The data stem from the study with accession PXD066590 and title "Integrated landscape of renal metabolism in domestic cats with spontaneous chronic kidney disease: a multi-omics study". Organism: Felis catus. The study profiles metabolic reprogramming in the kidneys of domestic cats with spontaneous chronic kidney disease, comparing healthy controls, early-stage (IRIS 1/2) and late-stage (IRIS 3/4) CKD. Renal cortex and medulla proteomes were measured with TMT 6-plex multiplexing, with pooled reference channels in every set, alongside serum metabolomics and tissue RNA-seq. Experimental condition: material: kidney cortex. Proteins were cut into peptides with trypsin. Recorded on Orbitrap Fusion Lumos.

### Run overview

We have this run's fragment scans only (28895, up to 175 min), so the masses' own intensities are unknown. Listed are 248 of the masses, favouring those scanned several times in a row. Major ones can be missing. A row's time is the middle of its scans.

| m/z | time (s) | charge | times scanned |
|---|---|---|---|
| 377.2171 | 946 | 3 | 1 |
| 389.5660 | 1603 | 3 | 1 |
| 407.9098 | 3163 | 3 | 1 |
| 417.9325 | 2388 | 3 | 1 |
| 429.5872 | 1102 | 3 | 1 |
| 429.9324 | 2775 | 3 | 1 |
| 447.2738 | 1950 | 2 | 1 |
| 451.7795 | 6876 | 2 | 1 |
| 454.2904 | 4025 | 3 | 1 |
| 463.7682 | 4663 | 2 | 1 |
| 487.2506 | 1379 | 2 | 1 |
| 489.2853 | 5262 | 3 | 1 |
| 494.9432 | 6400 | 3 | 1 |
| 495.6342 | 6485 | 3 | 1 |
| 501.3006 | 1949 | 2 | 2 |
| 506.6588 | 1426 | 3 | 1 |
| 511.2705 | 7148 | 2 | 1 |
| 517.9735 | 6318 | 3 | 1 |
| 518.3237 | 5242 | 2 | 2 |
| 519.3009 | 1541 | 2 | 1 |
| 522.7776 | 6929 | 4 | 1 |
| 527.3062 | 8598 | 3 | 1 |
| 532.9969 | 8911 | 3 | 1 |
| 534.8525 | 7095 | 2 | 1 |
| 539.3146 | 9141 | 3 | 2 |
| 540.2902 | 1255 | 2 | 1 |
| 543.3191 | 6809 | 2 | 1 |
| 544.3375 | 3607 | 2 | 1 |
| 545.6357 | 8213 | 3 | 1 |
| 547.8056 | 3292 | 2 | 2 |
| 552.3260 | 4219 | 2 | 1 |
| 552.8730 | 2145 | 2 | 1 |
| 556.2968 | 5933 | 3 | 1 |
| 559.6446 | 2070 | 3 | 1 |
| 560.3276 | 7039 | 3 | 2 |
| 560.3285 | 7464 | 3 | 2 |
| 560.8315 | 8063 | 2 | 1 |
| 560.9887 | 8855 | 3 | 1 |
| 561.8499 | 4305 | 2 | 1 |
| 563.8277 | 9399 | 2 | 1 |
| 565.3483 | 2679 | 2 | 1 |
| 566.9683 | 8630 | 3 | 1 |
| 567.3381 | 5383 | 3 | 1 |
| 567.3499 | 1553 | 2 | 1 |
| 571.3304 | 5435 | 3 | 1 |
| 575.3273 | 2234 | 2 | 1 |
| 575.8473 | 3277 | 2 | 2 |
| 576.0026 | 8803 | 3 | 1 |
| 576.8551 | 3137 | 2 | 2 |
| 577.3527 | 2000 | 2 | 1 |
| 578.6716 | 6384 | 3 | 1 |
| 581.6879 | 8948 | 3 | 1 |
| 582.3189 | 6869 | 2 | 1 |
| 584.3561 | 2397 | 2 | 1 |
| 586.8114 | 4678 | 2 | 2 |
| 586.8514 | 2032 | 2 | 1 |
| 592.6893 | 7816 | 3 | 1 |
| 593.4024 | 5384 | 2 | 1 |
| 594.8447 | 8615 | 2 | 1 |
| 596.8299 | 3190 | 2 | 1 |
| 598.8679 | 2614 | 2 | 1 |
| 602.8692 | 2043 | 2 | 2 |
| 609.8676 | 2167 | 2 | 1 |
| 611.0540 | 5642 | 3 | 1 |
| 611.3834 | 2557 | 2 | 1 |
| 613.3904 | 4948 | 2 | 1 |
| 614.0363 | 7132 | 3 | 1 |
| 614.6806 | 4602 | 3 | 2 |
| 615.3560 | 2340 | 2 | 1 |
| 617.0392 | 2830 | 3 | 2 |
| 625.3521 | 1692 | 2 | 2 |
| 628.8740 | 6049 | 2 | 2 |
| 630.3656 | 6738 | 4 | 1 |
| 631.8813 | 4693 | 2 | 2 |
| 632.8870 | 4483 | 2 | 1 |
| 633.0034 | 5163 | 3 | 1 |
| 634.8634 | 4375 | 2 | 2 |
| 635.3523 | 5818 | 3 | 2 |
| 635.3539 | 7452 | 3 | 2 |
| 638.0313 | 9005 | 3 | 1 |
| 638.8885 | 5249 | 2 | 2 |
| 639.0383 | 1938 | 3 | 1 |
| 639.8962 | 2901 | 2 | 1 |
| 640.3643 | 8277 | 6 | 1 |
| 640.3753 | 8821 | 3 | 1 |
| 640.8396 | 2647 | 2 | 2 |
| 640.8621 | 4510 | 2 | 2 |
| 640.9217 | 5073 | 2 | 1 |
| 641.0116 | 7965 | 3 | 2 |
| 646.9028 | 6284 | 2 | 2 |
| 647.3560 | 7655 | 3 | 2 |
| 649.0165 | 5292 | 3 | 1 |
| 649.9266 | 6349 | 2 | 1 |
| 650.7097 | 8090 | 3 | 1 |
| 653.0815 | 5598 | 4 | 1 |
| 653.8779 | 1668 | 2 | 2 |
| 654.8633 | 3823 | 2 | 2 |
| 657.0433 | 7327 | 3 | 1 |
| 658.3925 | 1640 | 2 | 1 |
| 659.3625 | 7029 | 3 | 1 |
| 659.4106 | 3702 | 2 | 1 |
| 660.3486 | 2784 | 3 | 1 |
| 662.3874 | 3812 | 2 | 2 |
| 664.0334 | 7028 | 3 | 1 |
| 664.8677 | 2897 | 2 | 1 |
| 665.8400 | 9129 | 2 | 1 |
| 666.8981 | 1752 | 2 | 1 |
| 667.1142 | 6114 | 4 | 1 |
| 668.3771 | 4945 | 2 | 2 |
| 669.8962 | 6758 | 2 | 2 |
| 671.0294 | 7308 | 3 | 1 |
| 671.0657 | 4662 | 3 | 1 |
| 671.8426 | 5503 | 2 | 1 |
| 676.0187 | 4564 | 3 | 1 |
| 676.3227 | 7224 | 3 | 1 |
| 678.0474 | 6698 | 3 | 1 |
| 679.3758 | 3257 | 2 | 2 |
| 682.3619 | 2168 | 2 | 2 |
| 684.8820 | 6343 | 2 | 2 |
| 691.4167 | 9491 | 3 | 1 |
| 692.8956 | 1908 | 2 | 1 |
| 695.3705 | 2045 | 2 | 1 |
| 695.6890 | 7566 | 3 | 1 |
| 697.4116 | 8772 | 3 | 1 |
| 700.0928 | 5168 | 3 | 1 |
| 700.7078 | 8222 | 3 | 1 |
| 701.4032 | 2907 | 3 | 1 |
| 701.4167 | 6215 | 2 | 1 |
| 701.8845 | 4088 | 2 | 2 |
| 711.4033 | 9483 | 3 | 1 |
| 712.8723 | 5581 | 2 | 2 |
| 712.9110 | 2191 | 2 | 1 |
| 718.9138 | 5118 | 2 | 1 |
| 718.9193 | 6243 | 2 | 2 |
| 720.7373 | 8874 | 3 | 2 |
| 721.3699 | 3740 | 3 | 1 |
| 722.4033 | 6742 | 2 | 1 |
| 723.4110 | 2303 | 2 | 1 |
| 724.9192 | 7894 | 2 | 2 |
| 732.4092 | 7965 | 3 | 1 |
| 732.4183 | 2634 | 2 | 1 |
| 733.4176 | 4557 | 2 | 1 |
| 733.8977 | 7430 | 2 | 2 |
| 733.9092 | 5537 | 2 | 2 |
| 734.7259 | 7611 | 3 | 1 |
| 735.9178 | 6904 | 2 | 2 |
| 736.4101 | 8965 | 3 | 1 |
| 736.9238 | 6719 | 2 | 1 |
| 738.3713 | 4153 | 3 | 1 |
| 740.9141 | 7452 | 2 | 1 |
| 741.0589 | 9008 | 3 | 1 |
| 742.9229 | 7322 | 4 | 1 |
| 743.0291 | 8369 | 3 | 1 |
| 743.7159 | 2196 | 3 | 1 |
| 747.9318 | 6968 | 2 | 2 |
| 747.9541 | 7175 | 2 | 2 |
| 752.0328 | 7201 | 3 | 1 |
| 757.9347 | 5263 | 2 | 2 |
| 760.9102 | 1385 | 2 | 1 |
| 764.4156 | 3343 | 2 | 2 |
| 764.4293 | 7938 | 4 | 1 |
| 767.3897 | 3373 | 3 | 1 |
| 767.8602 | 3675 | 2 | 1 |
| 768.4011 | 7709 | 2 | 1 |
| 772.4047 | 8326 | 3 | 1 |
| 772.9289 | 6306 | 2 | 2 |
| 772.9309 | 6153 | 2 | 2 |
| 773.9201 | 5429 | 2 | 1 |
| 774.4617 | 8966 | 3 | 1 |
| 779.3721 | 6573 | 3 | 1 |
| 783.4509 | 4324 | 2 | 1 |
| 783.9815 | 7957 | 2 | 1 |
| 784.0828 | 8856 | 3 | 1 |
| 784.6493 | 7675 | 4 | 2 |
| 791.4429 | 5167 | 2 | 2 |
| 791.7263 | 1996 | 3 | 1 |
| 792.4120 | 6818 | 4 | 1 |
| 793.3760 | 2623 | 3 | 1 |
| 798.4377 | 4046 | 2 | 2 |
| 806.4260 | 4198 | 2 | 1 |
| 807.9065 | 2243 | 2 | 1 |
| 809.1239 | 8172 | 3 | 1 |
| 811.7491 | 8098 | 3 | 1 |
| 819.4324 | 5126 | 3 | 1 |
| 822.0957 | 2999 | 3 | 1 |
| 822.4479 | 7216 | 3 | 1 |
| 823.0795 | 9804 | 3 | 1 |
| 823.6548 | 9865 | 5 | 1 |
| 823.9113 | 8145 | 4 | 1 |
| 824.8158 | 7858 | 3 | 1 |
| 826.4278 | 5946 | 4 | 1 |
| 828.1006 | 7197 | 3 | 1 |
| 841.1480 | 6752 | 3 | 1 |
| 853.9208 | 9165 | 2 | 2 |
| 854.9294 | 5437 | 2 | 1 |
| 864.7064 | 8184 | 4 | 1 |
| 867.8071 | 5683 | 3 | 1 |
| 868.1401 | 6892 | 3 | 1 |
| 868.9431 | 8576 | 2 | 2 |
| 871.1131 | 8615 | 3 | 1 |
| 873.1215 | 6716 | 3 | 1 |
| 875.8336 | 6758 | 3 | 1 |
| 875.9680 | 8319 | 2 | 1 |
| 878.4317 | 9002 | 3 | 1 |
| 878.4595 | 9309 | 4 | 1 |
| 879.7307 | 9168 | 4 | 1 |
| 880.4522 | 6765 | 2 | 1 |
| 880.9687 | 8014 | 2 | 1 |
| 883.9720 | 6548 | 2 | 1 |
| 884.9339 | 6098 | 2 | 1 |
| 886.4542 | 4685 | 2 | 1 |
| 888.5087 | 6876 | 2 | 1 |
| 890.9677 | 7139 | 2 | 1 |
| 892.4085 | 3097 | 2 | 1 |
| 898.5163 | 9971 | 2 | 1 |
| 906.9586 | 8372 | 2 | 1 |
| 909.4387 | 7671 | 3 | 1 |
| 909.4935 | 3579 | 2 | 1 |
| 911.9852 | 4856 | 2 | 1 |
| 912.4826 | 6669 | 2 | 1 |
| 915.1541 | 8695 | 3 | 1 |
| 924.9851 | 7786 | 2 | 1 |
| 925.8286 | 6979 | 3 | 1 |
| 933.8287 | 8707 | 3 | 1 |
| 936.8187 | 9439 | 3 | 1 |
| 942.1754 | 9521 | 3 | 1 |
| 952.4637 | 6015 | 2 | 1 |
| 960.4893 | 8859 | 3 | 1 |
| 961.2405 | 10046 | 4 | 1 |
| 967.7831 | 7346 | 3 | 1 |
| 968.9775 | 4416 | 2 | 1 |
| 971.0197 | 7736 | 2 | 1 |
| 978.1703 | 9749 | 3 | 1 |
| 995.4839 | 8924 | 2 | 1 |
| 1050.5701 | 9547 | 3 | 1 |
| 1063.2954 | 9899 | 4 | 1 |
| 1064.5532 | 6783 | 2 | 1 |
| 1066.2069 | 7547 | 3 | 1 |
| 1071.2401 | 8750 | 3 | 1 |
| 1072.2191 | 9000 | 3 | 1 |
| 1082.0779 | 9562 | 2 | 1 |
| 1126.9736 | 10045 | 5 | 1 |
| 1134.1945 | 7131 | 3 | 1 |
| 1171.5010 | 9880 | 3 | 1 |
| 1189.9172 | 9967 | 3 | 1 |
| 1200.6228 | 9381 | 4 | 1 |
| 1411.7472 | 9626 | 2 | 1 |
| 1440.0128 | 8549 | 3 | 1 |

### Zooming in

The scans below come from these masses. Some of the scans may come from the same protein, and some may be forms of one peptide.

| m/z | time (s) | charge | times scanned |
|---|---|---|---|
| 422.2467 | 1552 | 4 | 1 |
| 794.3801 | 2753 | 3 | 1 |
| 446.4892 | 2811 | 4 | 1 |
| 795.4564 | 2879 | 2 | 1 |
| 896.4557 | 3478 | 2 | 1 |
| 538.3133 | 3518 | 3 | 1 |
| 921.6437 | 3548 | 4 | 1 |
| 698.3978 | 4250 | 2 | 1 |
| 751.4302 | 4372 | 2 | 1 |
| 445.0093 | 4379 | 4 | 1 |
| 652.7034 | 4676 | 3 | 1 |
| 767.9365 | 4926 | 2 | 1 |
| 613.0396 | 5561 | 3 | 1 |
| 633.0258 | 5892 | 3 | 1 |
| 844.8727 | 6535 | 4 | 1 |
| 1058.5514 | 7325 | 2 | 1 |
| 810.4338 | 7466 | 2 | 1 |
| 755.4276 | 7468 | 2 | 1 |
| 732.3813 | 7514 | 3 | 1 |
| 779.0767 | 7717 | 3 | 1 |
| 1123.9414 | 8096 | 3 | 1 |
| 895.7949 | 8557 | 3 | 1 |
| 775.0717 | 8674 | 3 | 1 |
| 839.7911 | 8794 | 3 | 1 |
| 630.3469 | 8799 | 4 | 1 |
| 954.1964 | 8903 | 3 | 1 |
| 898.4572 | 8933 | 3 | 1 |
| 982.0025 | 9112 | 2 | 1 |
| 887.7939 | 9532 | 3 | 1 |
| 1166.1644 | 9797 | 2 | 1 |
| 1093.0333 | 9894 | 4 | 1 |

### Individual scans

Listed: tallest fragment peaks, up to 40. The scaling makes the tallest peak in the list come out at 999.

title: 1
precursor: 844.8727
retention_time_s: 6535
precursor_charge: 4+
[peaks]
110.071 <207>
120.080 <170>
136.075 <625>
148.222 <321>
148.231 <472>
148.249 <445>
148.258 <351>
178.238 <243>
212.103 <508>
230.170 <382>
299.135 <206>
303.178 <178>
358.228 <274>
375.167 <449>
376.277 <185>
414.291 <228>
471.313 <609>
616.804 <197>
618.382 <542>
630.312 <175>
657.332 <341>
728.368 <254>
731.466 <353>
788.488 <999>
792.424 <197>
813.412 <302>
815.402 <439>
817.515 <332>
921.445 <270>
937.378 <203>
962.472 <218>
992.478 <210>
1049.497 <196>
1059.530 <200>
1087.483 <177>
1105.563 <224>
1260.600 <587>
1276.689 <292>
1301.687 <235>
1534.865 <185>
Leading candidate: [+229.1629]-DGPMC[+57.0215]M[+15.9949]VDNQGGAPNYYPNSFSAPQEQR via the M+1 peak
ID confidence: more likely than not
Competing matches: [+229.1629]-DGPM[+15.9949]C[+57.0215]MVDNQGGAPNYYPNSFSAPQEQR via the M+1 peak, less likely
Fragment assignments, taking the likeliest candidate: {"120.080": "imm. F", "136.075": "imm. Y", "230.170": "tag ion", "299.135": "int PNS", "303.178": "y2", "375.167": "int PNY", "630.312": "b4", "657.332": "y5", "728.368": "y6", "815.402": "y7", "937.378": "b6", "962.472": "y8", "1049.497": "y9", "1087.483": "b8-CH4SO", "1260.600": "y11"}

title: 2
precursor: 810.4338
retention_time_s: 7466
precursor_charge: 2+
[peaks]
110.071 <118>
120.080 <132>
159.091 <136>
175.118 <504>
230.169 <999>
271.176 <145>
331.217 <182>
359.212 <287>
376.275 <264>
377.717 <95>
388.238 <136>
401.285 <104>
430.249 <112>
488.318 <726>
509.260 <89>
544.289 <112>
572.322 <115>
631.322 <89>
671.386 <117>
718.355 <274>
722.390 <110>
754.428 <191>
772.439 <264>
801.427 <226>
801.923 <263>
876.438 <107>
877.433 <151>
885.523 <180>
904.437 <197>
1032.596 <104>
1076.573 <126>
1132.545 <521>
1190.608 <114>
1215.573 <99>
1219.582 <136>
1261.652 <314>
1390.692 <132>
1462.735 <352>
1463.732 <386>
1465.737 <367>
Leading candidate: [+229.1629]-EANSSWLDTVIR
ID confidence: almost certain
Fragment assignments: {"159.091": "imm. W", "175.118": "y1", "230.169": "tag ion", "271.176": "y2-NH3", "331.217": "a1", "359.212": "b1", "430.249": "b2", "488.318": "y4", "544.289": "b3", "631.322": "b4", "718.355": "b5", "801.427": "prec-H2O²⁺", "801.923": "prec-NH3²⁺", "876.438": "a6", "904.437": "b6", "1076.573": "y9", "1132.545": "b8", "1190.608": "y10", "1215.573": "b9-H2O", "1261.652": "y11"}

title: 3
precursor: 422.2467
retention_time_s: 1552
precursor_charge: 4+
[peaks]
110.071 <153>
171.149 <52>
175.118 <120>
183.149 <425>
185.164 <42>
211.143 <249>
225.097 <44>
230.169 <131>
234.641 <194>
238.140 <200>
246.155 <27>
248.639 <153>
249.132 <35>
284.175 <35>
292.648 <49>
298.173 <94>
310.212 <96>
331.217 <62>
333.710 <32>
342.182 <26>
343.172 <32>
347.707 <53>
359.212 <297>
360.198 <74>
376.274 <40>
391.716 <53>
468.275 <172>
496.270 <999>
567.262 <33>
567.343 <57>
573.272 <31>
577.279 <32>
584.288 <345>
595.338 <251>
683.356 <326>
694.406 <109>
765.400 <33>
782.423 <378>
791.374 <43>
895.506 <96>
Leading candidate: [+229.1629]-EHVVPIVVSHNAR
ID confidence: almost certain
Fragment assignments: {"110.071": "imm. H", "175.118": "y1", "183.149": "int PI-CO", "211.143": "int PI", "225.097": "int SH", "230.169": "tag ion", "246.155": "y2", "248.639": "b2²⁺", "249.132": "y4²⁺", "292.648": "y5²⁺", "298.173": "b3²⁺", "310.212": "int VPI", "331.217": "a1", "342.182": "y6²⁺", "343.172": "y3-NH3", "347.707": "b4²⁺", "359.212": "b1", "360.198": "y3", "391.716": "y7²⁺", "468.275": "a2", "496.270": "b2", "567.262": "y5-NH3", "567.343": "a3", "584.288": "y5", "595.338": "b3", "683.356": "y6", "694.406": "b4", "765.400": "y7-NH3", "782.423": "y7", "895.506": "y8"}

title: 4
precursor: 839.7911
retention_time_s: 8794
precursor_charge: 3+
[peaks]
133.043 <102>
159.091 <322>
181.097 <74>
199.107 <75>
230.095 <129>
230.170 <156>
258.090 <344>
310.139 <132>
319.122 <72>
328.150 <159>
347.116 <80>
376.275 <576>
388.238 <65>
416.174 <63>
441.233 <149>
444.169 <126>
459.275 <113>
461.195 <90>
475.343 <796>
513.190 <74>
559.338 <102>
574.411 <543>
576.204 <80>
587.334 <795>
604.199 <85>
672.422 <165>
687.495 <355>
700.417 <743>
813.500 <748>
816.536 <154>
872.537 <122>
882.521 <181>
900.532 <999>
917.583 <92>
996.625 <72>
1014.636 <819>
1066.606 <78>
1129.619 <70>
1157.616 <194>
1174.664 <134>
Leading candidate: [+229.1629]-GTAQILSPC[+57.0215]WC[+57.0215]PTELVVK[+229.1629]
ID confidence: almost certain
Fragment assignments: {"133.043": "imm. C(cam)", "159.091": "imm. W", "181.097": "int PT-H2O", "199.107": "int PT", "230.095": "int PC[+57.0215]-CO", "230.170": "tag ion", "258.090": "int PC[+57.0215]", "310.139": "int PTE-H2O", "319.122": "int C[+57.0215]W-CO", "328.150": "int PTE", "347.116": "int C[+57.0215]W", "376.275": "y1", "388.238": "b2", "441.233": "int PTEL", "444.169": "int PC[+57.0215]W", "459.275": "b3", "475.343": "y2", "559.338": "a4", "574.411": "y3", "587.334": "b4", "604.199": "int PC[+57.0215]WC[+57.0215]", "672.422": "a5", "687.495": "y4", "700.417": "b5", "813.500": "b6", "816.536": "y5", "872.537": "a7", "882.521": "b7-H2O", "900.532": "b7", "917.583": "y6", "996.625": "y7-H2O", "1014.636": "y7", "1129.619": "a9", "1157.616": "b9", "1174.664": "y8"}

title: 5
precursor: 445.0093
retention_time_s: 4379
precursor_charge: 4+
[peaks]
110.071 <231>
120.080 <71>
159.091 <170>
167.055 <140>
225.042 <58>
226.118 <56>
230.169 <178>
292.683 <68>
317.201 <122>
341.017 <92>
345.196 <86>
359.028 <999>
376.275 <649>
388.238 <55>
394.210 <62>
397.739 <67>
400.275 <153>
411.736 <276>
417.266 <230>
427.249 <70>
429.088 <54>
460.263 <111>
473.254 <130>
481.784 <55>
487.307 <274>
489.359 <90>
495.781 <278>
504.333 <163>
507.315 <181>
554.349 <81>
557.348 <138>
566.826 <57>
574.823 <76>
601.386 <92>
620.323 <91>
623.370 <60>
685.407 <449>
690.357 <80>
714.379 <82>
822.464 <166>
Leading candidate: [+229.1629]-DVLQHPAWPQK[+229.1629]
ID confidence: almost certain
Fragment assignments: {"110.071": "imm. H", "159.091": "imm. W", "226.118": "int PQ", "230.169": "tag ion", "292.683": "y3-NH3²⁺", "317.201": "a1", "345.196": "b1", "376.275": "y1", "411.736": "b5²⁺", "460.263": "b6²⁺", "487.307": "y2-NH3", "495.781": "b7²⁺", "504.333": "y2", "557.348": "b3", "601.386": "y3", "685.407": "b4", "822.464": "b5"}

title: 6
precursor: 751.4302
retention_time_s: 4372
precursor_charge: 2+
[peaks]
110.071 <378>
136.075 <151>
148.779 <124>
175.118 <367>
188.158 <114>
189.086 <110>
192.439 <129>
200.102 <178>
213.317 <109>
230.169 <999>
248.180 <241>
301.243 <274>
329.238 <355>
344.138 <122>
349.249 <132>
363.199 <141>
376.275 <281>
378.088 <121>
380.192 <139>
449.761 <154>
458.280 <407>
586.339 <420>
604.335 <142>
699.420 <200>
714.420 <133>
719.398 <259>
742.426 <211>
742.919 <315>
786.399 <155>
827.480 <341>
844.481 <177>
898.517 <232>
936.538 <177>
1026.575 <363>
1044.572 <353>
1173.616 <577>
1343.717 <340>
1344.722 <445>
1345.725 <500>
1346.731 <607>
Leading candidate: [+229.1629]-VEQLQAQLSTR
ID confidence: almost certain
Fragment assignments: {"175.118": "y1", "189.086": "int ST", "200.102": "int QA", "230.169": "tag ion", "301.243": "a1", "329.238": "b1", "363.199": "y3", "449.761": "y8-H2O²⁺", "458.280": "b2", "586.339": "b3", "604.335": "y5", "699.420": "b4", "742.426": "prec-H2O²⁺", "742.919": "prec-NH3²⁺", "827.480": "b5", "898.517": "b6", "1026.575": "b7", "1044.572": "y9", "1173.616": "y10"}

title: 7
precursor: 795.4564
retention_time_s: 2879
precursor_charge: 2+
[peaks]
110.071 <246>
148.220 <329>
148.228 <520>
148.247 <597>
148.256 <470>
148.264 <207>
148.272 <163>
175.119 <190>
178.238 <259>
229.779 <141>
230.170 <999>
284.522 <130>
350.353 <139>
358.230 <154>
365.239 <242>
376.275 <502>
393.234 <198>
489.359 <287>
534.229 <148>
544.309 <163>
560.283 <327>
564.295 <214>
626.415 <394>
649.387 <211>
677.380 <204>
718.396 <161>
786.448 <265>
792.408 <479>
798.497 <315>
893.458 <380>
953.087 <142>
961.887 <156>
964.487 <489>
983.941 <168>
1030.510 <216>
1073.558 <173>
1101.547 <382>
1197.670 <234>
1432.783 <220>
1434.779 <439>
Leading candidate: [+229.1629]-YGNIDTAHLK[+229.1629]
ID confidence: almost certain
Fragment assignments: {"110.071": "imm. H", "230.170": "tag ion", "365.239": "a1", "376.275": "y1", "393.234": "b1", "489.359": "y2", "564.295": "b3", "626.415": "y3", "649.387": "a4", "677.380": "b4", "786.448": "prec-H2O²⁺", "792.408": "b5", "798.497": "y5", "893.458": "b6", "964.487": "b7", "1073.558": "a8", "1101.547": "b8", "1197.670": "y9"}

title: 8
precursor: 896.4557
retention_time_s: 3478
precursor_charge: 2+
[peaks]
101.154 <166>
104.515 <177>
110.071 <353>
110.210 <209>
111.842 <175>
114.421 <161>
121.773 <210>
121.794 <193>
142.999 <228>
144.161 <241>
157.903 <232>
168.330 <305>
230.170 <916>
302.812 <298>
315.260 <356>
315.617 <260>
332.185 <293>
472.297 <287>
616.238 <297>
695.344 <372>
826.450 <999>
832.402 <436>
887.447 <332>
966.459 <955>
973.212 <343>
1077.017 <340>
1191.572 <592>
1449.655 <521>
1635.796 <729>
Leading candidate: [+229.1629]-LEESYDLNSHLSR
ID confidence: highly likely
Fragment assignments: {"110.071": "imm. H", "230.170": "tag ion", "315.260": "a1", "472.297": "b2", "826.450": "y7", "887.447": "prec-H2O²⁺", "966.459": "b6", "1191.572": "y10", "1449.655": "y12"}

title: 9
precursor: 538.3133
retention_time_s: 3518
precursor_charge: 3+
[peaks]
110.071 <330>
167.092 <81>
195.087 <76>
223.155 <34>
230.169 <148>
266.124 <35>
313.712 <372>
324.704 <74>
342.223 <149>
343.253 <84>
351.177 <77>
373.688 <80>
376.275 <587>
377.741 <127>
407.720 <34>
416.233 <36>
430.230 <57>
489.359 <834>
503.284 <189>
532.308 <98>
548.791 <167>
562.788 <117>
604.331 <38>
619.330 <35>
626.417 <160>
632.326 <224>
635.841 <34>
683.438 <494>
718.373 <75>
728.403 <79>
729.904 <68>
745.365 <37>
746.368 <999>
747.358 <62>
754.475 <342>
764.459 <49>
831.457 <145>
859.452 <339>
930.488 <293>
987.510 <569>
Leading candidate: [+229.1629]-LC[+57.0215]ENIAGHLK[+229.1629]
ID confidence: almost certain
Fragment assignments: {"110.071": "imm. H", "167.092": "int GH-CO", "195.087": "int GH", "230.169": "tag ion", "266.124": "int AGH", "313.712": "y3²⁺", "342.223": "y4²⁺", "343.253": "b1", "376.275": "y1", "377.741": "y5²⁺", "489.359": "y2", "503.284": "b2", "532.308": "prec-H2O³⁺", "562.788": "b8²⁺", "604.331": "a3", "619.330": "b9²⁺", "626.417": "y3", "632.326": "b3", "635.841": "y9²⁺", "683.438": "y4", "718.373": "a4", "746.368": "b4", "754.475": "y5", "831.457": "a5", "859.452": "b5", "930.488": "b6", "987.510": "b7"}

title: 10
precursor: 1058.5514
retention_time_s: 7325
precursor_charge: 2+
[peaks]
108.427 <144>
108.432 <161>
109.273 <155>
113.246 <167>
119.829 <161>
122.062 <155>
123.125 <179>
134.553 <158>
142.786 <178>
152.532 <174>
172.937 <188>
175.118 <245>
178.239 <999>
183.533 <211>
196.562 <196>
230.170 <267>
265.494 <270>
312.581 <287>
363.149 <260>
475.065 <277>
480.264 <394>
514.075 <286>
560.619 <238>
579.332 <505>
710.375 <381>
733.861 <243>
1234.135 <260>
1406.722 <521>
Leading candidate: [+229.1629]-SYVMPNAPVDEAVPLER
ID confidence: highly likely
Fragment assignments: {"175.118": "y1", "230.170": "tag ion", "480.264": "b2", "579.332": "b3", "710.375": "b4", "1406.722": "y13"}

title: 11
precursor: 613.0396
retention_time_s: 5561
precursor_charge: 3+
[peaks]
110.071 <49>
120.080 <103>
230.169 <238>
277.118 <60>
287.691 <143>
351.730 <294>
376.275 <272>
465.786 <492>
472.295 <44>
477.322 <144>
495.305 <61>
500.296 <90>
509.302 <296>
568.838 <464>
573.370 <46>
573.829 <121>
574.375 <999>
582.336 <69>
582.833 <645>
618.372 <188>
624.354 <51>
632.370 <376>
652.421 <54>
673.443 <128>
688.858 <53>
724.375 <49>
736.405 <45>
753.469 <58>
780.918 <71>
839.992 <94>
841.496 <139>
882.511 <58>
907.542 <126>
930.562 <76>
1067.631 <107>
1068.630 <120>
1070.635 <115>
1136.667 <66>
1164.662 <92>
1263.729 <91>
Leading candidate: [+229.1629]-K[+229.1629]DIDSFVPTK[+229.1629]
ID confidence: almost certain
Fragment assignments: {"120.080": "imm. F", "230.169": "tag ion", "287.691": "y3²⁺", "351.730": "b2²⁺", "376.275": "y1", "465.786": "b4²⁺", "477.322": "y2", "500.296": "b5-H2O²⁺", "509.302": "b5²⁺", "573.829": "b6-H2O²⁺", "574.375": "y3", "582.833": "b6²⁺", "632.370": "b7²⁺", "673.443": "y4", "907.542": "y6", "930.562": "b4", "1136.667": "a6", "1164.662": "b6", "1263.729": "b7"}

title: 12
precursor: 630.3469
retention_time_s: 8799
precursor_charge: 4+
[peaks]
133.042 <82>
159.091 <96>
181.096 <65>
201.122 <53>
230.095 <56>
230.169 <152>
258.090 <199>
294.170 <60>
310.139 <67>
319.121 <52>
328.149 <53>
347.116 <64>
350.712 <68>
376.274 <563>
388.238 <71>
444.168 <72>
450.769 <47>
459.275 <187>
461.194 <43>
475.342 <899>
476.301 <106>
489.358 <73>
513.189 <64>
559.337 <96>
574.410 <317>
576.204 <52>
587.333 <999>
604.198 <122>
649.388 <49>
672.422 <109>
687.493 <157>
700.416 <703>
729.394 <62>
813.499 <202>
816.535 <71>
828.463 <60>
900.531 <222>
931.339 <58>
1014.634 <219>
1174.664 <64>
Leading candidate: [+229.1629]-GTAQILSPC[+57.0215]WC[+57.0215]PTELVVK[+229.1629] via the M+1 peak
ID confidence: almost certain
Fragment assignments: {"133.042": "imm. C(cam)", "159.091": "imm. W", "201.122": "int LS", "230.095": "int PC[+57.0215]-CO", "230.169": "tag ion", "258.090": "int PC[+57.0215]", "310.139": "int PTE-H2O", "319.121": "int C[+57.0215]W-CO", "328.149": "int PTE", "347.116": "int C[+57.0215]W", "376.274": "y1", "388.238": "b2", "444.168": "int PC[+57.0215]W", "459.275": "b3", "475.342": "y2", "559.337": "a4", "574.410": "y3", "587.333": "b4", "604.198": "int PC[+57.0215]WC[+57.0215]", "672.422": "a5", "687.493": "y4", "700.416": "b5", "813.499": "b6", "816.535": "y5", "900.531": "b7", "1014.634": "y7", "1174.664": "y8"}

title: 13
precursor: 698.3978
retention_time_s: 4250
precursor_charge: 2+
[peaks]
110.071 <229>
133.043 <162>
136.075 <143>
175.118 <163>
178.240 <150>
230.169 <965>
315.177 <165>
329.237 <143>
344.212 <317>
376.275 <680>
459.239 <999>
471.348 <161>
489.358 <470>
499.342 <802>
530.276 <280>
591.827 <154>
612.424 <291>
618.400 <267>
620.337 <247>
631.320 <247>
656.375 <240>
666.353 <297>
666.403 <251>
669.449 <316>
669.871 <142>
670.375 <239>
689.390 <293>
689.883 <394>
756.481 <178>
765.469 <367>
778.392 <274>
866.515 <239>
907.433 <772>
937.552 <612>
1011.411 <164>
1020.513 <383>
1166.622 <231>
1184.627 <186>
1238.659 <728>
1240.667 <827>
Leading candidate: [+229.1629]-NDATFEIK[+229.1629]
ID confidence: almost certain
Fragment assignments: {"230.169": "tag ion", "344.212": "b1", "376.275": "y1", "459.239": "b2", "471.348": "y2-H2O", "489.358": "y2", "530.276": "b3", "618.400": "y3", "631.320": "b4", "689.390": "prec-H2O²⁺", "689.883": "prec-NH3²⁺", "765.469": "y4", "778.392": "b5", "866.515": "y5", "907.433": "b6", "937.552": "y6", "1020.513": "b7"}

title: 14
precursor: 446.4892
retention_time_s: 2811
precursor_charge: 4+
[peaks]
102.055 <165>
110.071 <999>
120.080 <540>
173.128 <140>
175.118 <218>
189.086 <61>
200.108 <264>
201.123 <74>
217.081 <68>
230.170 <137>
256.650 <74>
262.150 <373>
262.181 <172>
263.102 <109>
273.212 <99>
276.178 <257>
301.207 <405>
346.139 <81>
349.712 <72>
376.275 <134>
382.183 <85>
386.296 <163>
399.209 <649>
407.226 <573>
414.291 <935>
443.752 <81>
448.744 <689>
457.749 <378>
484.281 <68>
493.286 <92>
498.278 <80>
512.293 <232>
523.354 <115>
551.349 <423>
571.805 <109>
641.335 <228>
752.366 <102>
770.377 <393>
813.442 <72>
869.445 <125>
Leading candidate: [+229.1629]-ALHFDTVEEIHSR
ID confidence: almost certain
Fragment assignments: {"102.055": "imm. E", "110.071": "imm. H", "120.080": "imm. F", "173.128": "int TV-CO", "175.118": "y1", "189.086": "int DT-CO", "200.108": "y3²⁺", "201.123": "int TV", "217.081": "int DT", "230.170": "tag ion", "256.650": "y4²⁺", "262.150": "y2", "263.102": "int FD", "273.212": "a1", "276.178": "b3²⁺", "301.207": "b1", "349.712": "b4²⁺", "382.183": "y3-NH3", "386.296": "a2", "399.209": "y3", "407.226": "b5²⁺", "414.291": "b2", "448.744": "b6-H2O²⁺", "457.749": "b6²⁺", "498.278": "b7-H2O²⁺", "512.293": "y4", "523.354": "a3", "551.349": "b3", "571.805": "b8²⁺", "641.335": "y5", "752.366": "y6-H2O", "770.377": "y6", "813.442": "b5", "869.445": "y7"}

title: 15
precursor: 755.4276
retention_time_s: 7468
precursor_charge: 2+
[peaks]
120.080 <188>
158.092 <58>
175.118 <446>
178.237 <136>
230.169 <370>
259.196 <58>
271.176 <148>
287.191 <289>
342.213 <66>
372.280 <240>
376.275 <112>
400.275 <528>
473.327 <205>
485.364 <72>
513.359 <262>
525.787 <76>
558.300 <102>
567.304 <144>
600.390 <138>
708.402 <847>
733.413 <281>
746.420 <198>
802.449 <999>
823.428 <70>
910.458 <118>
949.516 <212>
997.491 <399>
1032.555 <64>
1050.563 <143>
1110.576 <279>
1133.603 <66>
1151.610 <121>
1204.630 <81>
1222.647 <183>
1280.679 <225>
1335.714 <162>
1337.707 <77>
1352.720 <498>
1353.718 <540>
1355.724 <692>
Leading candidate: [+229.1629]-GLISSDFTTALR
ID confidence: almost certain
Fragment assignments: {"120.080": "imm. F", "158.092": "y1-NH3", "175.118": "y1", "230.169": "tag ion", "259.196": "a1", "271.176": "y2-NH3", "287.191": "b1", "342.213": "y3-NH3", "372.280": "a2", "400.275": "b2", "485.364": "a3", "513.359": "b3", "600.390": "b4", "708.402": "y6", "746.420": "prec-H2O²⁺", "802.449": "b6", "823.428": "y7", "910.458": "y8", "949.516": "b7", "997.491": "y9", "1032.555": "b8-H2O", "1050.563": "b8", "1110.576": "y10", "1133.603": "b9-H2O", "1151.610": "b9", "1204.630": "b10-H2O", "1222.647": "b10"}

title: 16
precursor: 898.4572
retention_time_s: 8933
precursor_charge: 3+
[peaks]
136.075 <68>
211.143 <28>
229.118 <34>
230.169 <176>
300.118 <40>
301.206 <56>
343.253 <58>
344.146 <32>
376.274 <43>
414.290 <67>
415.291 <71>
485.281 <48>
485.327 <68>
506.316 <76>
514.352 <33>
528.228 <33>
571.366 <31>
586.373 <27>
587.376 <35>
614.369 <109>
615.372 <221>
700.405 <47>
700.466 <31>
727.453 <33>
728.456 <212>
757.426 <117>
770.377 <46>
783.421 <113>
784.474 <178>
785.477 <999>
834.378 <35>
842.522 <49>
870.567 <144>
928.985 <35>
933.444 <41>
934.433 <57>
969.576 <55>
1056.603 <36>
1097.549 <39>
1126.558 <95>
Leading candidate: [+229.1629]-LVEEGIVSPSDLDLVM[+15.9949]SDGLGM[+15.9949]R
ID confidence: highly likely
Fragment assignments: {"230.169": "tag ion", "343.253": "b1", "485.281": "y5-CH4SO", "571.366": "b3", "700.405": "b4", "757.426": "b5", "834.378": "y8-CH4SO", "933.444": "y9-CH4SO", "969.576": "b7", "1056.603": "b8"}

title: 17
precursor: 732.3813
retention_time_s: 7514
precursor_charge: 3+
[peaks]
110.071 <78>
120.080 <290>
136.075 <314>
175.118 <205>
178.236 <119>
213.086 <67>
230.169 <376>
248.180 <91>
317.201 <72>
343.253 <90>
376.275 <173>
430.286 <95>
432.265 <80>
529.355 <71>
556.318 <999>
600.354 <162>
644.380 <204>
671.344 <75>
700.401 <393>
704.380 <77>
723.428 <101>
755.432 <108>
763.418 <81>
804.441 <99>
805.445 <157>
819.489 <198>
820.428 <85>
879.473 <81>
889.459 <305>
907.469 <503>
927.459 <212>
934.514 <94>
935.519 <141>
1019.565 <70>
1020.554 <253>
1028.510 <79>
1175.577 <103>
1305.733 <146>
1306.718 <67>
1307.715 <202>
Leading candidate: [+229.1629]-LQEYGSIFTGAQDPGVQR
ID confidence: almost certain
Fragment assignments: {"120.080": "imm. F", "136.075": "imm. Y", "175.118": "y1", "213.086": "int DP", "230.169": "tag ion", "343.253": "b1", "556.318": "y5", "600.354": "b3", "671.344": "y6", "763.418": "b4", "879.473": "a6", "889.459": "b6-H2O", "907.469": "b6", "927.459": "y9", "1020.554": "b7", "1028.510": "y10", "1175.577": "y11"}

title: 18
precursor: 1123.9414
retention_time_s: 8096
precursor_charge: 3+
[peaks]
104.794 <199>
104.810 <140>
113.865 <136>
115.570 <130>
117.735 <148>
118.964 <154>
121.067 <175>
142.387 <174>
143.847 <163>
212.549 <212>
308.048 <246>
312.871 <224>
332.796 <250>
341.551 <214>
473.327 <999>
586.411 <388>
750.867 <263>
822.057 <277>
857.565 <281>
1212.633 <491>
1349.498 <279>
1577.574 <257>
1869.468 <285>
Leading candidate: [+229.1629]-GVSMPNMLEPK[+229.1629]IFPYEMLMVTNRGR via the M+1 peak
ID confidence: about even
Competing matches: [+229.1629]-MSPAVSHHIEAVVRAGPRAGGSVVLGQVDSR via the M+1 peak, less likely
Fragment assignments, taking the likeliest candidate: no assignments

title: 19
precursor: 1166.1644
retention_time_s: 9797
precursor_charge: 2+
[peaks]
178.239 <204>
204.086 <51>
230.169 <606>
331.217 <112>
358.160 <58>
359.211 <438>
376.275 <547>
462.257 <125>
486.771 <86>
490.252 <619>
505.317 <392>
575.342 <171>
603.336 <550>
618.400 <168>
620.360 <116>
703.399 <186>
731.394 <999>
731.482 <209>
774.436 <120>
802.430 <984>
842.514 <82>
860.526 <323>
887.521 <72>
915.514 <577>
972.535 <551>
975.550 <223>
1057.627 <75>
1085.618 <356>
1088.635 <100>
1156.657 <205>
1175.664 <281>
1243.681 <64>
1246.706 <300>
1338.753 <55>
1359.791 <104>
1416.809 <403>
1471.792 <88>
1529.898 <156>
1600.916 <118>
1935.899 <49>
Leading candidate: [+229.1629]-EMLQALGLASIDELIEK[+229.1629]
ID confidence: almost certain
Fragment assignments: {"230.169": "tag ion", "331.217": "a1", "358.160": "int IDE", "359.211": "b1", "376.275": "y1", "462.257": "a2", "490.252": "b2", "505.317": "y2", "575.342": "a3", "603.336": "b3", "618.400": "y3", "703.399": "a4", "731.394": "b4", "731.482": "y4", "774.436": "a5", "802.430": "b5", "842.514": "y5-H2O", "860.526": "y5", "887.521": "a6", "915.514": "b6", "972.535": "b7", "975.550": "y6", "1057.627": "a8", "1085.618": "b8", "1088.635": "y7", "1156.657": "b9", "1175.664": "y8", "1243.681": "b10", "1246.706": "y9", "1338.753": "b11-H2O", "1359.791": "y10", "1416.809": "y11", "1471.792": "b12", "1529.898": "y12", "1600.916": "y13"}

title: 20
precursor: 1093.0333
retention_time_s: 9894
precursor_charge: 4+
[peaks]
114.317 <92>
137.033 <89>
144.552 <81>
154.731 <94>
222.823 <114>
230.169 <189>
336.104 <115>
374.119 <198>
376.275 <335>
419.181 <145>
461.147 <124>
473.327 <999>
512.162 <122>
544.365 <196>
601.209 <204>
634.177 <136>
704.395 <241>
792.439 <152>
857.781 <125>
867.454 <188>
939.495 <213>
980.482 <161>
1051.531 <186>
Leading candidate: [+42.0106]-SEDSSALPWSINRDDYELQEVIGSGATAVVQAAYC[+57.0215]APK[+229.1629]
ID confidence: about even
Fragment assignments: {"230.169": "tag ion", "374.119": "b3", "376.275": "y1", "461.147": "b4", "473.327": "y2", "544.365": "y3", "601.209": "b6-H2O", "704.395": "y4", "867.454": "y5"}

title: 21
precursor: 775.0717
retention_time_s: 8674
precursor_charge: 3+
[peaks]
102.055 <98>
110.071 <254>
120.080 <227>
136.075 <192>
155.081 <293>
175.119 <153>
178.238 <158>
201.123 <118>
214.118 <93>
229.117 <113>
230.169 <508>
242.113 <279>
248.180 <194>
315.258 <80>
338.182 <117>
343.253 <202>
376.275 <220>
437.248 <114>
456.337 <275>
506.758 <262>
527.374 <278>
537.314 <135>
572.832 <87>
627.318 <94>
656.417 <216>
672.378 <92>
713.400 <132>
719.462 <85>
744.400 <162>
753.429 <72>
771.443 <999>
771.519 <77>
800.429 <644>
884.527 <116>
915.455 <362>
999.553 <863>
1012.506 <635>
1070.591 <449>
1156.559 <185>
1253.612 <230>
Leading candidate: [+229.1629]-LLAEDLDAPGSPN[+0.9840]SYIVYR
ID confidence: highly likely
Fragment assignments: {"102.055": "imm. E", "136.075": "imm. Y", "155.081": "int PG", "175.119": "y1", "201.123": "int DL-CO", "229.117": "int DL", "230.169": "tag ion", "242.113": "int PGS", "315.258": "a1", "338.182": "y2", "343.253": "b1", "437.248": "y3", "456.337": "b2", "506.758": "y8²⁺", "527.374": "b3", "656.417": "b4", "713.400": "y5", "753.429": "b5-H2O", "771.443": "b5", "800.429": "y6", "884.527": "b6", "915.455": "y7", "999.553": "b7", "1012.506": "y8", "1070.591": "b8", "1156.559": "y10", "1253.612": "y11"}

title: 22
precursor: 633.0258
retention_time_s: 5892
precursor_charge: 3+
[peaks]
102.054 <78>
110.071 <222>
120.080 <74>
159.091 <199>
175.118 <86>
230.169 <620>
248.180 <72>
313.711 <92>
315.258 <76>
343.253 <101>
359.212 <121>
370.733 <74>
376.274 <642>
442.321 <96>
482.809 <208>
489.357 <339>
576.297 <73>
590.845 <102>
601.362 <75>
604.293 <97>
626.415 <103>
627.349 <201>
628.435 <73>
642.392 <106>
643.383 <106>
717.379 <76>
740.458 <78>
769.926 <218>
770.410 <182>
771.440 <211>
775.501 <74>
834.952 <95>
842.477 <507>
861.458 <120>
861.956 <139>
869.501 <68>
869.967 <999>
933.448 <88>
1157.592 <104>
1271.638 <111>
Leading candidate: [+229.1629]-IVAEEAWENHLK[+229.1629]
ID confidence: almost certain
Fragment assignments: {"102.054": "imm. E", "110.071": "imm. H", "159.091": "imm. W", "230.169": "tag ion", "313.711": "y3²⁺", "315.258": "a1", "343.253": "b1", "370.733": "y4²⁺", "376.274": "y1", "442.321": "b2", "489.357": "y2", "626.415": "y3", "627.349": "prec-NH3³⁺", "740.458": "y4", "771.440": "b5", "842.477": "b6", "869.501": "y5", "1157.592": "b8", "1271.638": "b9"}

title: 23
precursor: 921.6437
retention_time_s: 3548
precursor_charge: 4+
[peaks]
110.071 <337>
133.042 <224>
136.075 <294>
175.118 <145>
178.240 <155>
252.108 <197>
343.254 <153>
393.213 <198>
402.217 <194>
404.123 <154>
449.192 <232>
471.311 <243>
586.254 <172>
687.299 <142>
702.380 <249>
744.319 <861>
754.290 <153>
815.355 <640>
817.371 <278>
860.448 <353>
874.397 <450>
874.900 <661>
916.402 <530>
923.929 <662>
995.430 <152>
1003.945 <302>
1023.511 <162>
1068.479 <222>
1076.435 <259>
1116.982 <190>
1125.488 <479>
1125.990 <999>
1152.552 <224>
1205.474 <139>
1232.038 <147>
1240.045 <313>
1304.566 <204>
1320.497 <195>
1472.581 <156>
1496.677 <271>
Leading candidate: [+229.1629]-IQC[+57.0215]ATGYEQSEHNVC[+57.0215]QDIDEC[+57.0215]TAGTHNC[+57.0215]R via the M+1 peak
ID confidence: highly likely
Fragment assignments: {"110.071": "imm. H", "133.042": "imm. C(cam)", "136.075": "imm. Y", "175.118": "y1", "252.108": "int HN", "343.254": "b1", "404.123": "int C[+57.0215]QD", "449.192": "y3", "471.311": "b2", "586.254": "y4", "687.299": "y5", "702.380": "b4", "744.319": "y6", "815.355": "y7", "817.371": "b12²⁺", "860.448": "b6", "874.397": "b13²⁺", "874.900": "b13²⁺ 13C", "916.402": "y8", "923.929": "b14²⁺", "995.430": "b15-NH3²⁺", "1003.945": "b15²⁺", "1023.511": "b7", "1076.435": "y9", "1116.982": "b17-NH3²⁺", "1125.488": "b17²⁺", "1125.990": "b17²⁺ 13C", "1152.552": "b8", "1205.474": "y10", "1320.497": "y11", "1496.677": "b11"}

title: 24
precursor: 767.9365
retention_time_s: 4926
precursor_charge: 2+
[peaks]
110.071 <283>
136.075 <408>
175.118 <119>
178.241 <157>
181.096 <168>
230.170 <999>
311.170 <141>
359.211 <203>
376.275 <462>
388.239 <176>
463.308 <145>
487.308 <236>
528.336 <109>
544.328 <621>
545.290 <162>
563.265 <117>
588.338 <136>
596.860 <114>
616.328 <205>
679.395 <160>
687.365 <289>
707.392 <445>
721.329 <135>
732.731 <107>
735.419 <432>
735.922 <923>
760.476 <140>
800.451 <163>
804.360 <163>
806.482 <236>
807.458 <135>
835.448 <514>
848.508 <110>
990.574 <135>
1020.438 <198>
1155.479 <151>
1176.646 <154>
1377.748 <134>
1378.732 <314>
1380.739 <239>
Leading candidate: [+229.1629]-EWAALGNTSK[+229.1629]
ID confidence: almost certain
Fragment assignments: {"230.170": "tag ion", "359.211": "b1", "376.275": "y1", "463.308": "y2", "545.290": "b2", "588.338": "a3", "616.328": "b3", "687.365": "b4", "735.419": "y5", "800.451": "b5", "848.508": "y6", "990.574": "y8", "1176.646": "y9"}

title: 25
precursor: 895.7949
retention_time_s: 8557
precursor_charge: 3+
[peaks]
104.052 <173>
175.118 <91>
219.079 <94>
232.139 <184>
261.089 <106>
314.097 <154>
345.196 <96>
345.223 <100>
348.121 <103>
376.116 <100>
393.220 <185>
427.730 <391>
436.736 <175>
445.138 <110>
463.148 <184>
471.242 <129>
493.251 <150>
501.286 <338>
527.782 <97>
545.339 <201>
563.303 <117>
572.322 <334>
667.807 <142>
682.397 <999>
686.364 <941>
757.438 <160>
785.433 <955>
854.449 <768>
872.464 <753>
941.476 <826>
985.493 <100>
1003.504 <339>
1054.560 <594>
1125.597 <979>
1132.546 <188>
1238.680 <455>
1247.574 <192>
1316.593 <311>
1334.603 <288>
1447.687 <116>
Leading candidate: [+229.1629]-DGVANVSMEDSLIALSGDHSIIGR
ID confidence: almost certain
Fragment assignments: {"104.052": "imm. M", "175.118": "y1", "219.079": "int SM", "232.139": "y2", "261.089": "int ME", "345.196": "b1", "345.223": "y3", "348.121": "int SME", "376.116": "int MED", "427.730": "y8²⁺", "463.148": "int SMED", "471.242": "y9²⁺", "501.286": "b3", "527.782": "y10²⁺", "545.339": "y5", "563.303": "y11²⁺", "572.322": "b4", "682.397": "y6", "686.364": "b5", "757.438": "a6", "785.433": "b6", "854.449": "y8", "872.464": "b7", "941.476": "y9", "985.493": "b8-H2O", "1003.504": "b8", "1054.560": "y10", "1125.597": "y11", "1132.546": "b9", "1238.680": "y12", "1247.574": "b10", "1316.593": "b11-H2O", "1334.603": "b11", "1447.687": "b12"}

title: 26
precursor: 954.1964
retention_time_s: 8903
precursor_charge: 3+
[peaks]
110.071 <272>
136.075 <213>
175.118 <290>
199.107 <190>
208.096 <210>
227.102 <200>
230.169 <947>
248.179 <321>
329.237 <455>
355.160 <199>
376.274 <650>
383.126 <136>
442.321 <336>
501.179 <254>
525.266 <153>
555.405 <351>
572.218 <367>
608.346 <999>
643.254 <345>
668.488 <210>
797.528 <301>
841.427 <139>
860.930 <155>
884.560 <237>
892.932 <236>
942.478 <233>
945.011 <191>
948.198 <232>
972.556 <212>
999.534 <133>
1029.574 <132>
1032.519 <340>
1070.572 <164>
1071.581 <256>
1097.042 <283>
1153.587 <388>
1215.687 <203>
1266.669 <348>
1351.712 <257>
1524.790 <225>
Leading candidate: [+229.1629]-VLLIESLATMETDSRPELQEK[+229.1629]
ID confidence: highly likely
Fragment assignments: {"199.107": "int PE-CO", "227.102": "int PE", "230.169": "tag ion", "329.237": "b1", "376.274": "y1", "442.321": "b2", "555.405": "b3", "608.346": "y8²⁺", "668.488": "b4", "797.528": "b5", "884.560": "b6", "945.011": "b15²⁺", "972.556": "y6", "1032.519": "y16²⁺", "1097.042": "y17²⁺", "1153.587": "y18²⁺", "1215.687": "y8", "1266.669": "y20²⁺"}

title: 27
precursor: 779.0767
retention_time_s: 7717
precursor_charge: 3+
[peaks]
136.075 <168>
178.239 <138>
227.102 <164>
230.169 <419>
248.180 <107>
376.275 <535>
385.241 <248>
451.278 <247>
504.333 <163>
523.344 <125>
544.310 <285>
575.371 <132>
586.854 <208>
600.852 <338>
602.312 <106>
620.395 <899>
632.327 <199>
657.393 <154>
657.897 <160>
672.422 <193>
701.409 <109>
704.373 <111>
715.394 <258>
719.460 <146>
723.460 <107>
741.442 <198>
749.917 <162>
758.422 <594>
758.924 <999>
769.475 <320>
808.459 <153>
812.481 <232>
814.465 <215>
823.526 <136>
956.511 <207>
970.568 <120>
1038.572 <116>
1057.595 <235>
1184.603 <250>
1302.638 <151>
Leading candidate: [+229.1629]-DAWLVTEEEYTPPAGAK[+229.1629]
ID confidence: almost certain
Fragment assignments: {"136.075": "imm. Y", "230.169": "tag ion", "376.275": "y1", "385.241": "y6²⁺", "504.333": "y3", "575.371": "y4", "602.312": "b3", "672.422": "y5", "715.394": "b4", "769.475": "y6", "814.465": "b5", "1302.638": "b9"}

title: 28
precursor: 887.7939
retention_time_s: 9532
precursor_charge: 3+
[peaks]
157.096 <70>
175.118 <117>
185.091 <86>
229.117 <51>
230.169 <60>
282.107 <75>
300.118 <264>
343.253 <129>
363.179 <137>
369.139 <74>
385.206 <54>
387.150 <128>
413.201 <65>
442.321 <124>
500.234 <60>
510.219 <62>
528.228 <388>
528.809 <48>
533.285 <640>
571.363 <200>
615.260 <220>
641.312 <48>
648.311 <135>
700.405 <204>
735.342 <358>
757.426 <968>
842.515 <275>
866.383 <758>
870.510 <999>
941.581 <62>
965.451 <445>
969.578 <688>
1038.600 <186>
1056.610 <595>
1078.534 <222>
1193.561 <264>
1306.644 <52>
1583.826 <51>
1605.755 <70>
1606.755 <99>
Relative to scan 16, this peptide measures about 31.99 Da lighter. Recurring here: that scan's b1, b3, b4, b5, b7 and b8.
Leading candidate: [+229.1629]-LVEEGIVSPSDLDLVMSDGLGMR
ID confidence: almost certain
Fragment assignments: {"157.096": "int SP-CO", "175.118": "y1", "185.091": "int SP", "229.117": "int VE", "230.169": "tag ion", "282.107": "int PSD-H2O", "300.118": "int PSD", "343.253": "b1", "363.179": "y3", "387.150": "int SPSD", "413.201": "int PSDL", "442.321": "b2", "528.228": "int PSDLD", "533.285": "y5", "571.363": "b3", "641.312": "int PSDLDL", "648.311": "y6", "700.405": "b4", "735.342": "y7", "757.426": "b5", "842.515": "a6", "866.383": "y8", "870.510": "b6", "941.581": "a7", "965.451": "y9", "969.578": "b7", "1038.600": "b8-H2O", "1056.610": "b8", "1078.534": "y10", "1193.561": "y11", "1306.644": "y12", "1583.826": "b13", "1605.755": "y15", "1606.755": "y15 13C"}

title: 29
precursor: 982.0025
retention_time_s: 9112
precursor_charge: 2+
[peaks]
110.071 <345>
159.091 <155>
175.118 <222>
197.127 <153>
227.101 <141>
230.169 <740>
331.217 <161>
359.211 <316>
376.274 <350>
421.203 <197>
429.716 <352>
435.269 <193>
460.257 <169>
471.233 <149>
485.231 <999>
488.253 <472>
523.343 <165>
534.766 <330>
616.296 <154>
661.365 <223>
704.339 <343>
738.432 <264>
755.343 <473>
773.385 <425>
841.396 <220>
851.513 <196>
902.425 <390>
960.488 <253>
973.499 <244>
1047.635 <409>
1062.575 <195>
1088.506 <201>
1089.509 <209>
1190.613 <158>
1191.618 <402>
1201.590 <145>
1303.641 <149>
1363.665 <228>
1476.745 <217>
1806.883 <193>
Leading candidate: [+229.1629]-EELGDEWLTPELFR
ID confidence: almost certain
Fragment assignments: {"159.091": "imm. W", "175.118": "y1", "230.169": "tag ion", "331.217": "a1", "359.211": "b1", "435.269": "y3", "460.257": "a2", "488.253": "b2", "661.365": "y5", "773.385": "b5", "902.425": "b6", "1088.506": "b7", "1089.509": "b7 13C", "1190.613": "y9", "1201.590": "b8"}

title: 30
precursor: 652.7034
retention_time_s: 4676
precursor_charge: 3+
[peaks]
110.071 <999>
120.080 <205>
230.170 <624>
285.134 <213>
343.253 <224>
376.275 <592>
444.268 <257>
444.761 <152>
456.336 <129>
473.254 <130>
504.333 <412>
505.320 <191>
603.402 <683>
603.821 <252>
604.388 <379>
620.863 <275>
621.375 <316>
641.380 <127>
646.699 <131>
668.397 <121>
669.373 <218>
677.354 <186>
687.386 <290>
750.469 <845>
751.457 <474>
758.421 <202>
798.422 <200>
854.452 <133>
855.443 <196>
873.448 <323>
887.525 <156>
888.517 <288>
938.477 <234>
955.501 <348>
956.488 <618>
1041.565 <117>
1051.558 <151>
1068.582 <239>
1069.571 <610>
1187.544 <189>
Leading candidate: [+229.1629]-GQ[+0.9840]GPVEGTIHFVQK[+229.1629]
ID confidence: highly likely
Fragment assignments: {"110.071": "imm. H", "120.080": "imm. F", "230.170": "tag ion", "285.134": "int HF", "376.275": "y1", "444.268": "y5²⁺", "473.254": "b3", "504.333": "y2", "603.402": "y3", "603.821": "b10²⁺", "641.380": "a5", "646.699": "prec-H2O³⁺", "669.373": "b5", "677.354": "b11²⁺", "750.469": "y4", "798.422": "b6", "855.443": "b7", "887.525": "y5", "938.477": "b8-H2O", "956.488": "b8", "1041.565": "a9", "1051.558": "b9-H2O", "1069.571": "b9"}

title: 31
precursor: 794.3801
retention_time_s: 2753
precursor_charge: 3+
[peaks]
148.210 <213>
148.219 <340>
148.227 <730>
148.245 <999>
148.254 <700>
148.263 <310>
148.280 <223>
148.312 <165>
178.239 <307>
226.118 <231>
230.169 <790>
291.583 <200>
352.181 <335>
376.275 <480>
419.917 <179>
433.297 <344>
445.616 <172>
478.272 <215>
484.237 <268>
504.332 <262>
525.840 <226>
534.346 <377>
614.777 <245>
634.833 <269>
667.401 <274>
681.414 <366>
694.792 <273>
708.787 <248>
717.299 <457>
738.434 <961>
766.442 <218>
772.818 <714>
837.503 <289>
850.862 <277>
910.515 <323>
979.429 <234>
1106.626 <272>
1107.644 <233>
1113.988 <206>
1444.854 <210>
Leading candidate: [+229.1629]-SRDDYEC[+57.0215]TC[+57.0215]QVGFTGK[+229.1629]
ID confidence: almost certain
Fragment assignments: {"230.169": "tag ion", "352.181": "b4²⁺", "376.275": "y1", "433.297": "y2", "534.346": "y3", "681.414": "y4", "708.787": "b9²⁺", "738.434": "y5", "772.818": "b10²⁺", "837.503": "y6", "850.862": "b12²⁺"}

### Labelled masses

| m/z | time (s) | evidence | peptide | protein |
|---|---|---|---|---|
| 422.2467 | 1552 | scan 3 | [+229.1629]-EHVVPIVVSHNAR | CDH16 |
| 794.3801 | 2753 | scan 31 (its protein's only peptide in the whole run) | [+229.1629]-SRDDYEC[+57.0215]TC[+57.0215]QVGFTGK[+229.1629] | NOTCH2 (rests on one peptide) |
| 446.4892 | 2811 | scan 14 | [+229.1629]-ALHFDTVEEIHSR | SERPINB1 |
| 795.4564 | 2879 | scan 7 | [+229.1629]-YGNIDTAHLK[+229.1629] | GLDC |
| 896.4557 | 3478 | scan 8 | [+229.1629]-LEESYDLNSHLSR | SERPINB1 |
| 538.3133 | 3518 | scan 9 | [+229.1629]-LC[+57.0215]ENIAGHLK[+229.1629] | CAT |
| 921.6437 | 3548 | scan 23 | [+229.1629]-IQC[+57.0215]ATGYEQSEHNVC[+57.0215]QDIDEC[+57.0215]TAGTHNC[+57.0215]R via the M+1 peak | EFEMP1 |
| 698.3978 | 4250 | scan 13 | [+229.1629]-NDATFEIK[+229.1629] | PDHA1 |
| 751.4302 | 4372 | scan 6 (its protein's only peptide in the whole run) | [+229.1629]-VEQLQAQLSTR | CALCOCO2 (rests on one peptide) |
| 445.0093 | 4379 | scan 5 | [+229.1629]-DVLQHPAWPQK[+229.1629] | COL18A1 |
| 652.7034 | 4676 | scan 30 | [+229.1629]-GQ[+0.9840]GPVEGTIHFVQK[+229.1629] | Superoxide dismutase [Cu-Zn] (A0ABI7XFM9) |
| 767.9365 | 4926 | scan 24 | [+229.1629]-EWAALGNTSK[+229.1629] | ACBD3 |
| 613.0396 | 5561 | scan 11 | [+229.1629]-K[+229.1629]DIDSFVPTK[+229.1629] | DLAT |
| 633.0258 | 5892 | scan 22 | [+229.1629]-IVAEEAWENHLK[+229.1629] | a variant or close relative of USP4 |
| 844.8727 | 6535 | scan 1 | [+229.1629]-DGPMC[+57.0215]M[+15.9949]VDNQGGAPNYYPNSFSAPQEQR via the M+1 peak (site uncertain) | CAT |
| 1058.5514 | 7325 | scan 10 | [+229.1629]-SYVMPNAPVDEAVPLER | ENDOG |
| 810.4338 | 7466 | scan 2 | [+229.1629]-EANSSWLDTVIR | DLAT |
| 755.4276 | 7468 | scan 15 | [+229.1629]-GLISSDFTTALR | BAX |
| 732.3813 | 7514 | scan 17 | [+229.1629]-LQEYGSIFTGAQDPGVQR | WASHC1 |
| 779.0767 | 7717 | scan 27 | [+229.1629]-DAWLVTEEEYTPPAGAK[+229.1629] | ECPAS |
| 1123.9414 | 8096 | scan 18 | [+229.1629]-GVSMPNMLEPK[+229.1629]IFPYEMLMVTNRGR via the M+1 peak (uncertain) | ABLIM1, if the peptide is right |
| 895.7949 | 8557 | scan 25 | [+229.1629]-DGVANVSMEDSLIALSGDHSIIGR | Superoxide dismutase [Cu-Zn] (A0ABI7XFM9) |
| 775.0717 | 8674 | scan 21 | [+229.1629]-LLAEDLDAPGSPN[+0.9840]SYIVYR | CDH16 |
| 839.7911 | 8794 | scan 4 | [+229.1629]-GTAQILSPC[+57.0215]WC[+57.0215]PTELVVK[+229.1629] | BAX |
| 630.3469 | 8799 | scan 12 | [+229.1629]-GTAQILSPC[+57.0215]WC[+57.0215]PTELVVK[+229.1629] via the M+1 peak | BAX |
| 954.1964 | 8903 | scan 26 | [+229.1629]-VLLIESLATMETDSRPELQEK[+229.1629] | ECPAS |
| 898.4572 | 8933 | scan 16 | [+229.1629]-LVEEGIVSPSDLDLVM[+15.9949]SDGLGM[+15.9949]R | CRYL1 |
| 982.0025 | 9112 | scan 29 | [+229.1629]-EELGDEWLTPELFR | DERA |
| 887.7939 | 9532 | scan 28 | [+229.1629]-LVEEGIVSPSDLDLVMSDGLGMR | CRYL1 |
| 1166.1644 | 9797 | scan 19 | [+229.1629]-EMLQALGLASIDELIEK[+229.1629] | GLDC |
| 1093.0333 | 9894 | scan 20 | [+42.0106]-SEDSSALPWSINRDDYELQEVIGSGATAVVQAAYC[+57.0215]APK[+229.1629] (uncertain) | OXSR1, if the peptide is right |

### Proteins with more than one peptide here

- Scans 1 and 9: 2 peptides of Catalase (CAT, A0ABI7Z787). These scans cover residues 439-466 and 509-518 of its 577 residues.
- Scans 2 and 11: 2 peptides of Acetyltransferase component of pyruvate dehydrogenase complex (DLAT, A0ABI7ZC99). These scans cover residues 387-396 and 493-504 of its 647 residues.
- Scans 3 and 21: 2 peptides of Cadherin domain-containing protein (CDH16, A0ABI7W4K3). These scans cover residues 358-376 and 739-751 of its 829 residues.
- Scans 4, 12 and 15: 2 peptides of Trans-1,2-dihydrobenzene-1,2-diol dehydrogenase (BAX, A0ABI7Y8B6). These scans cover residues 11-22 and 245-262 of its 335 residues.
- Scans 7 and 19: 2 peptides of Glycine cleavage system P protein (GLDC, A0ABI7X759). These scans cover residues 76-92 and 672-681 of its 1019 residues.
- Scans 8 and 14: 2 peptides of Serpin domain-containing protein (SERPINB1, A0ABI7ZJH1). These scans cover residues 133-145 and 354-366 of its 469 residues.
- Scans 25 and 30: 2 peptides of Superoxide dismutase [Cu-Zn] (A0ABI7XFM9). These scans cover residues 11-24 and 107-130 of its 168 residues.
- Scans 26 and 27: 2 peptides of Ecm29 proteasome adaptor and scaffold (ECPAS, A0ABI7WG39). These scans cover residues 918-934 and 1813-1833 of its 1845 residues.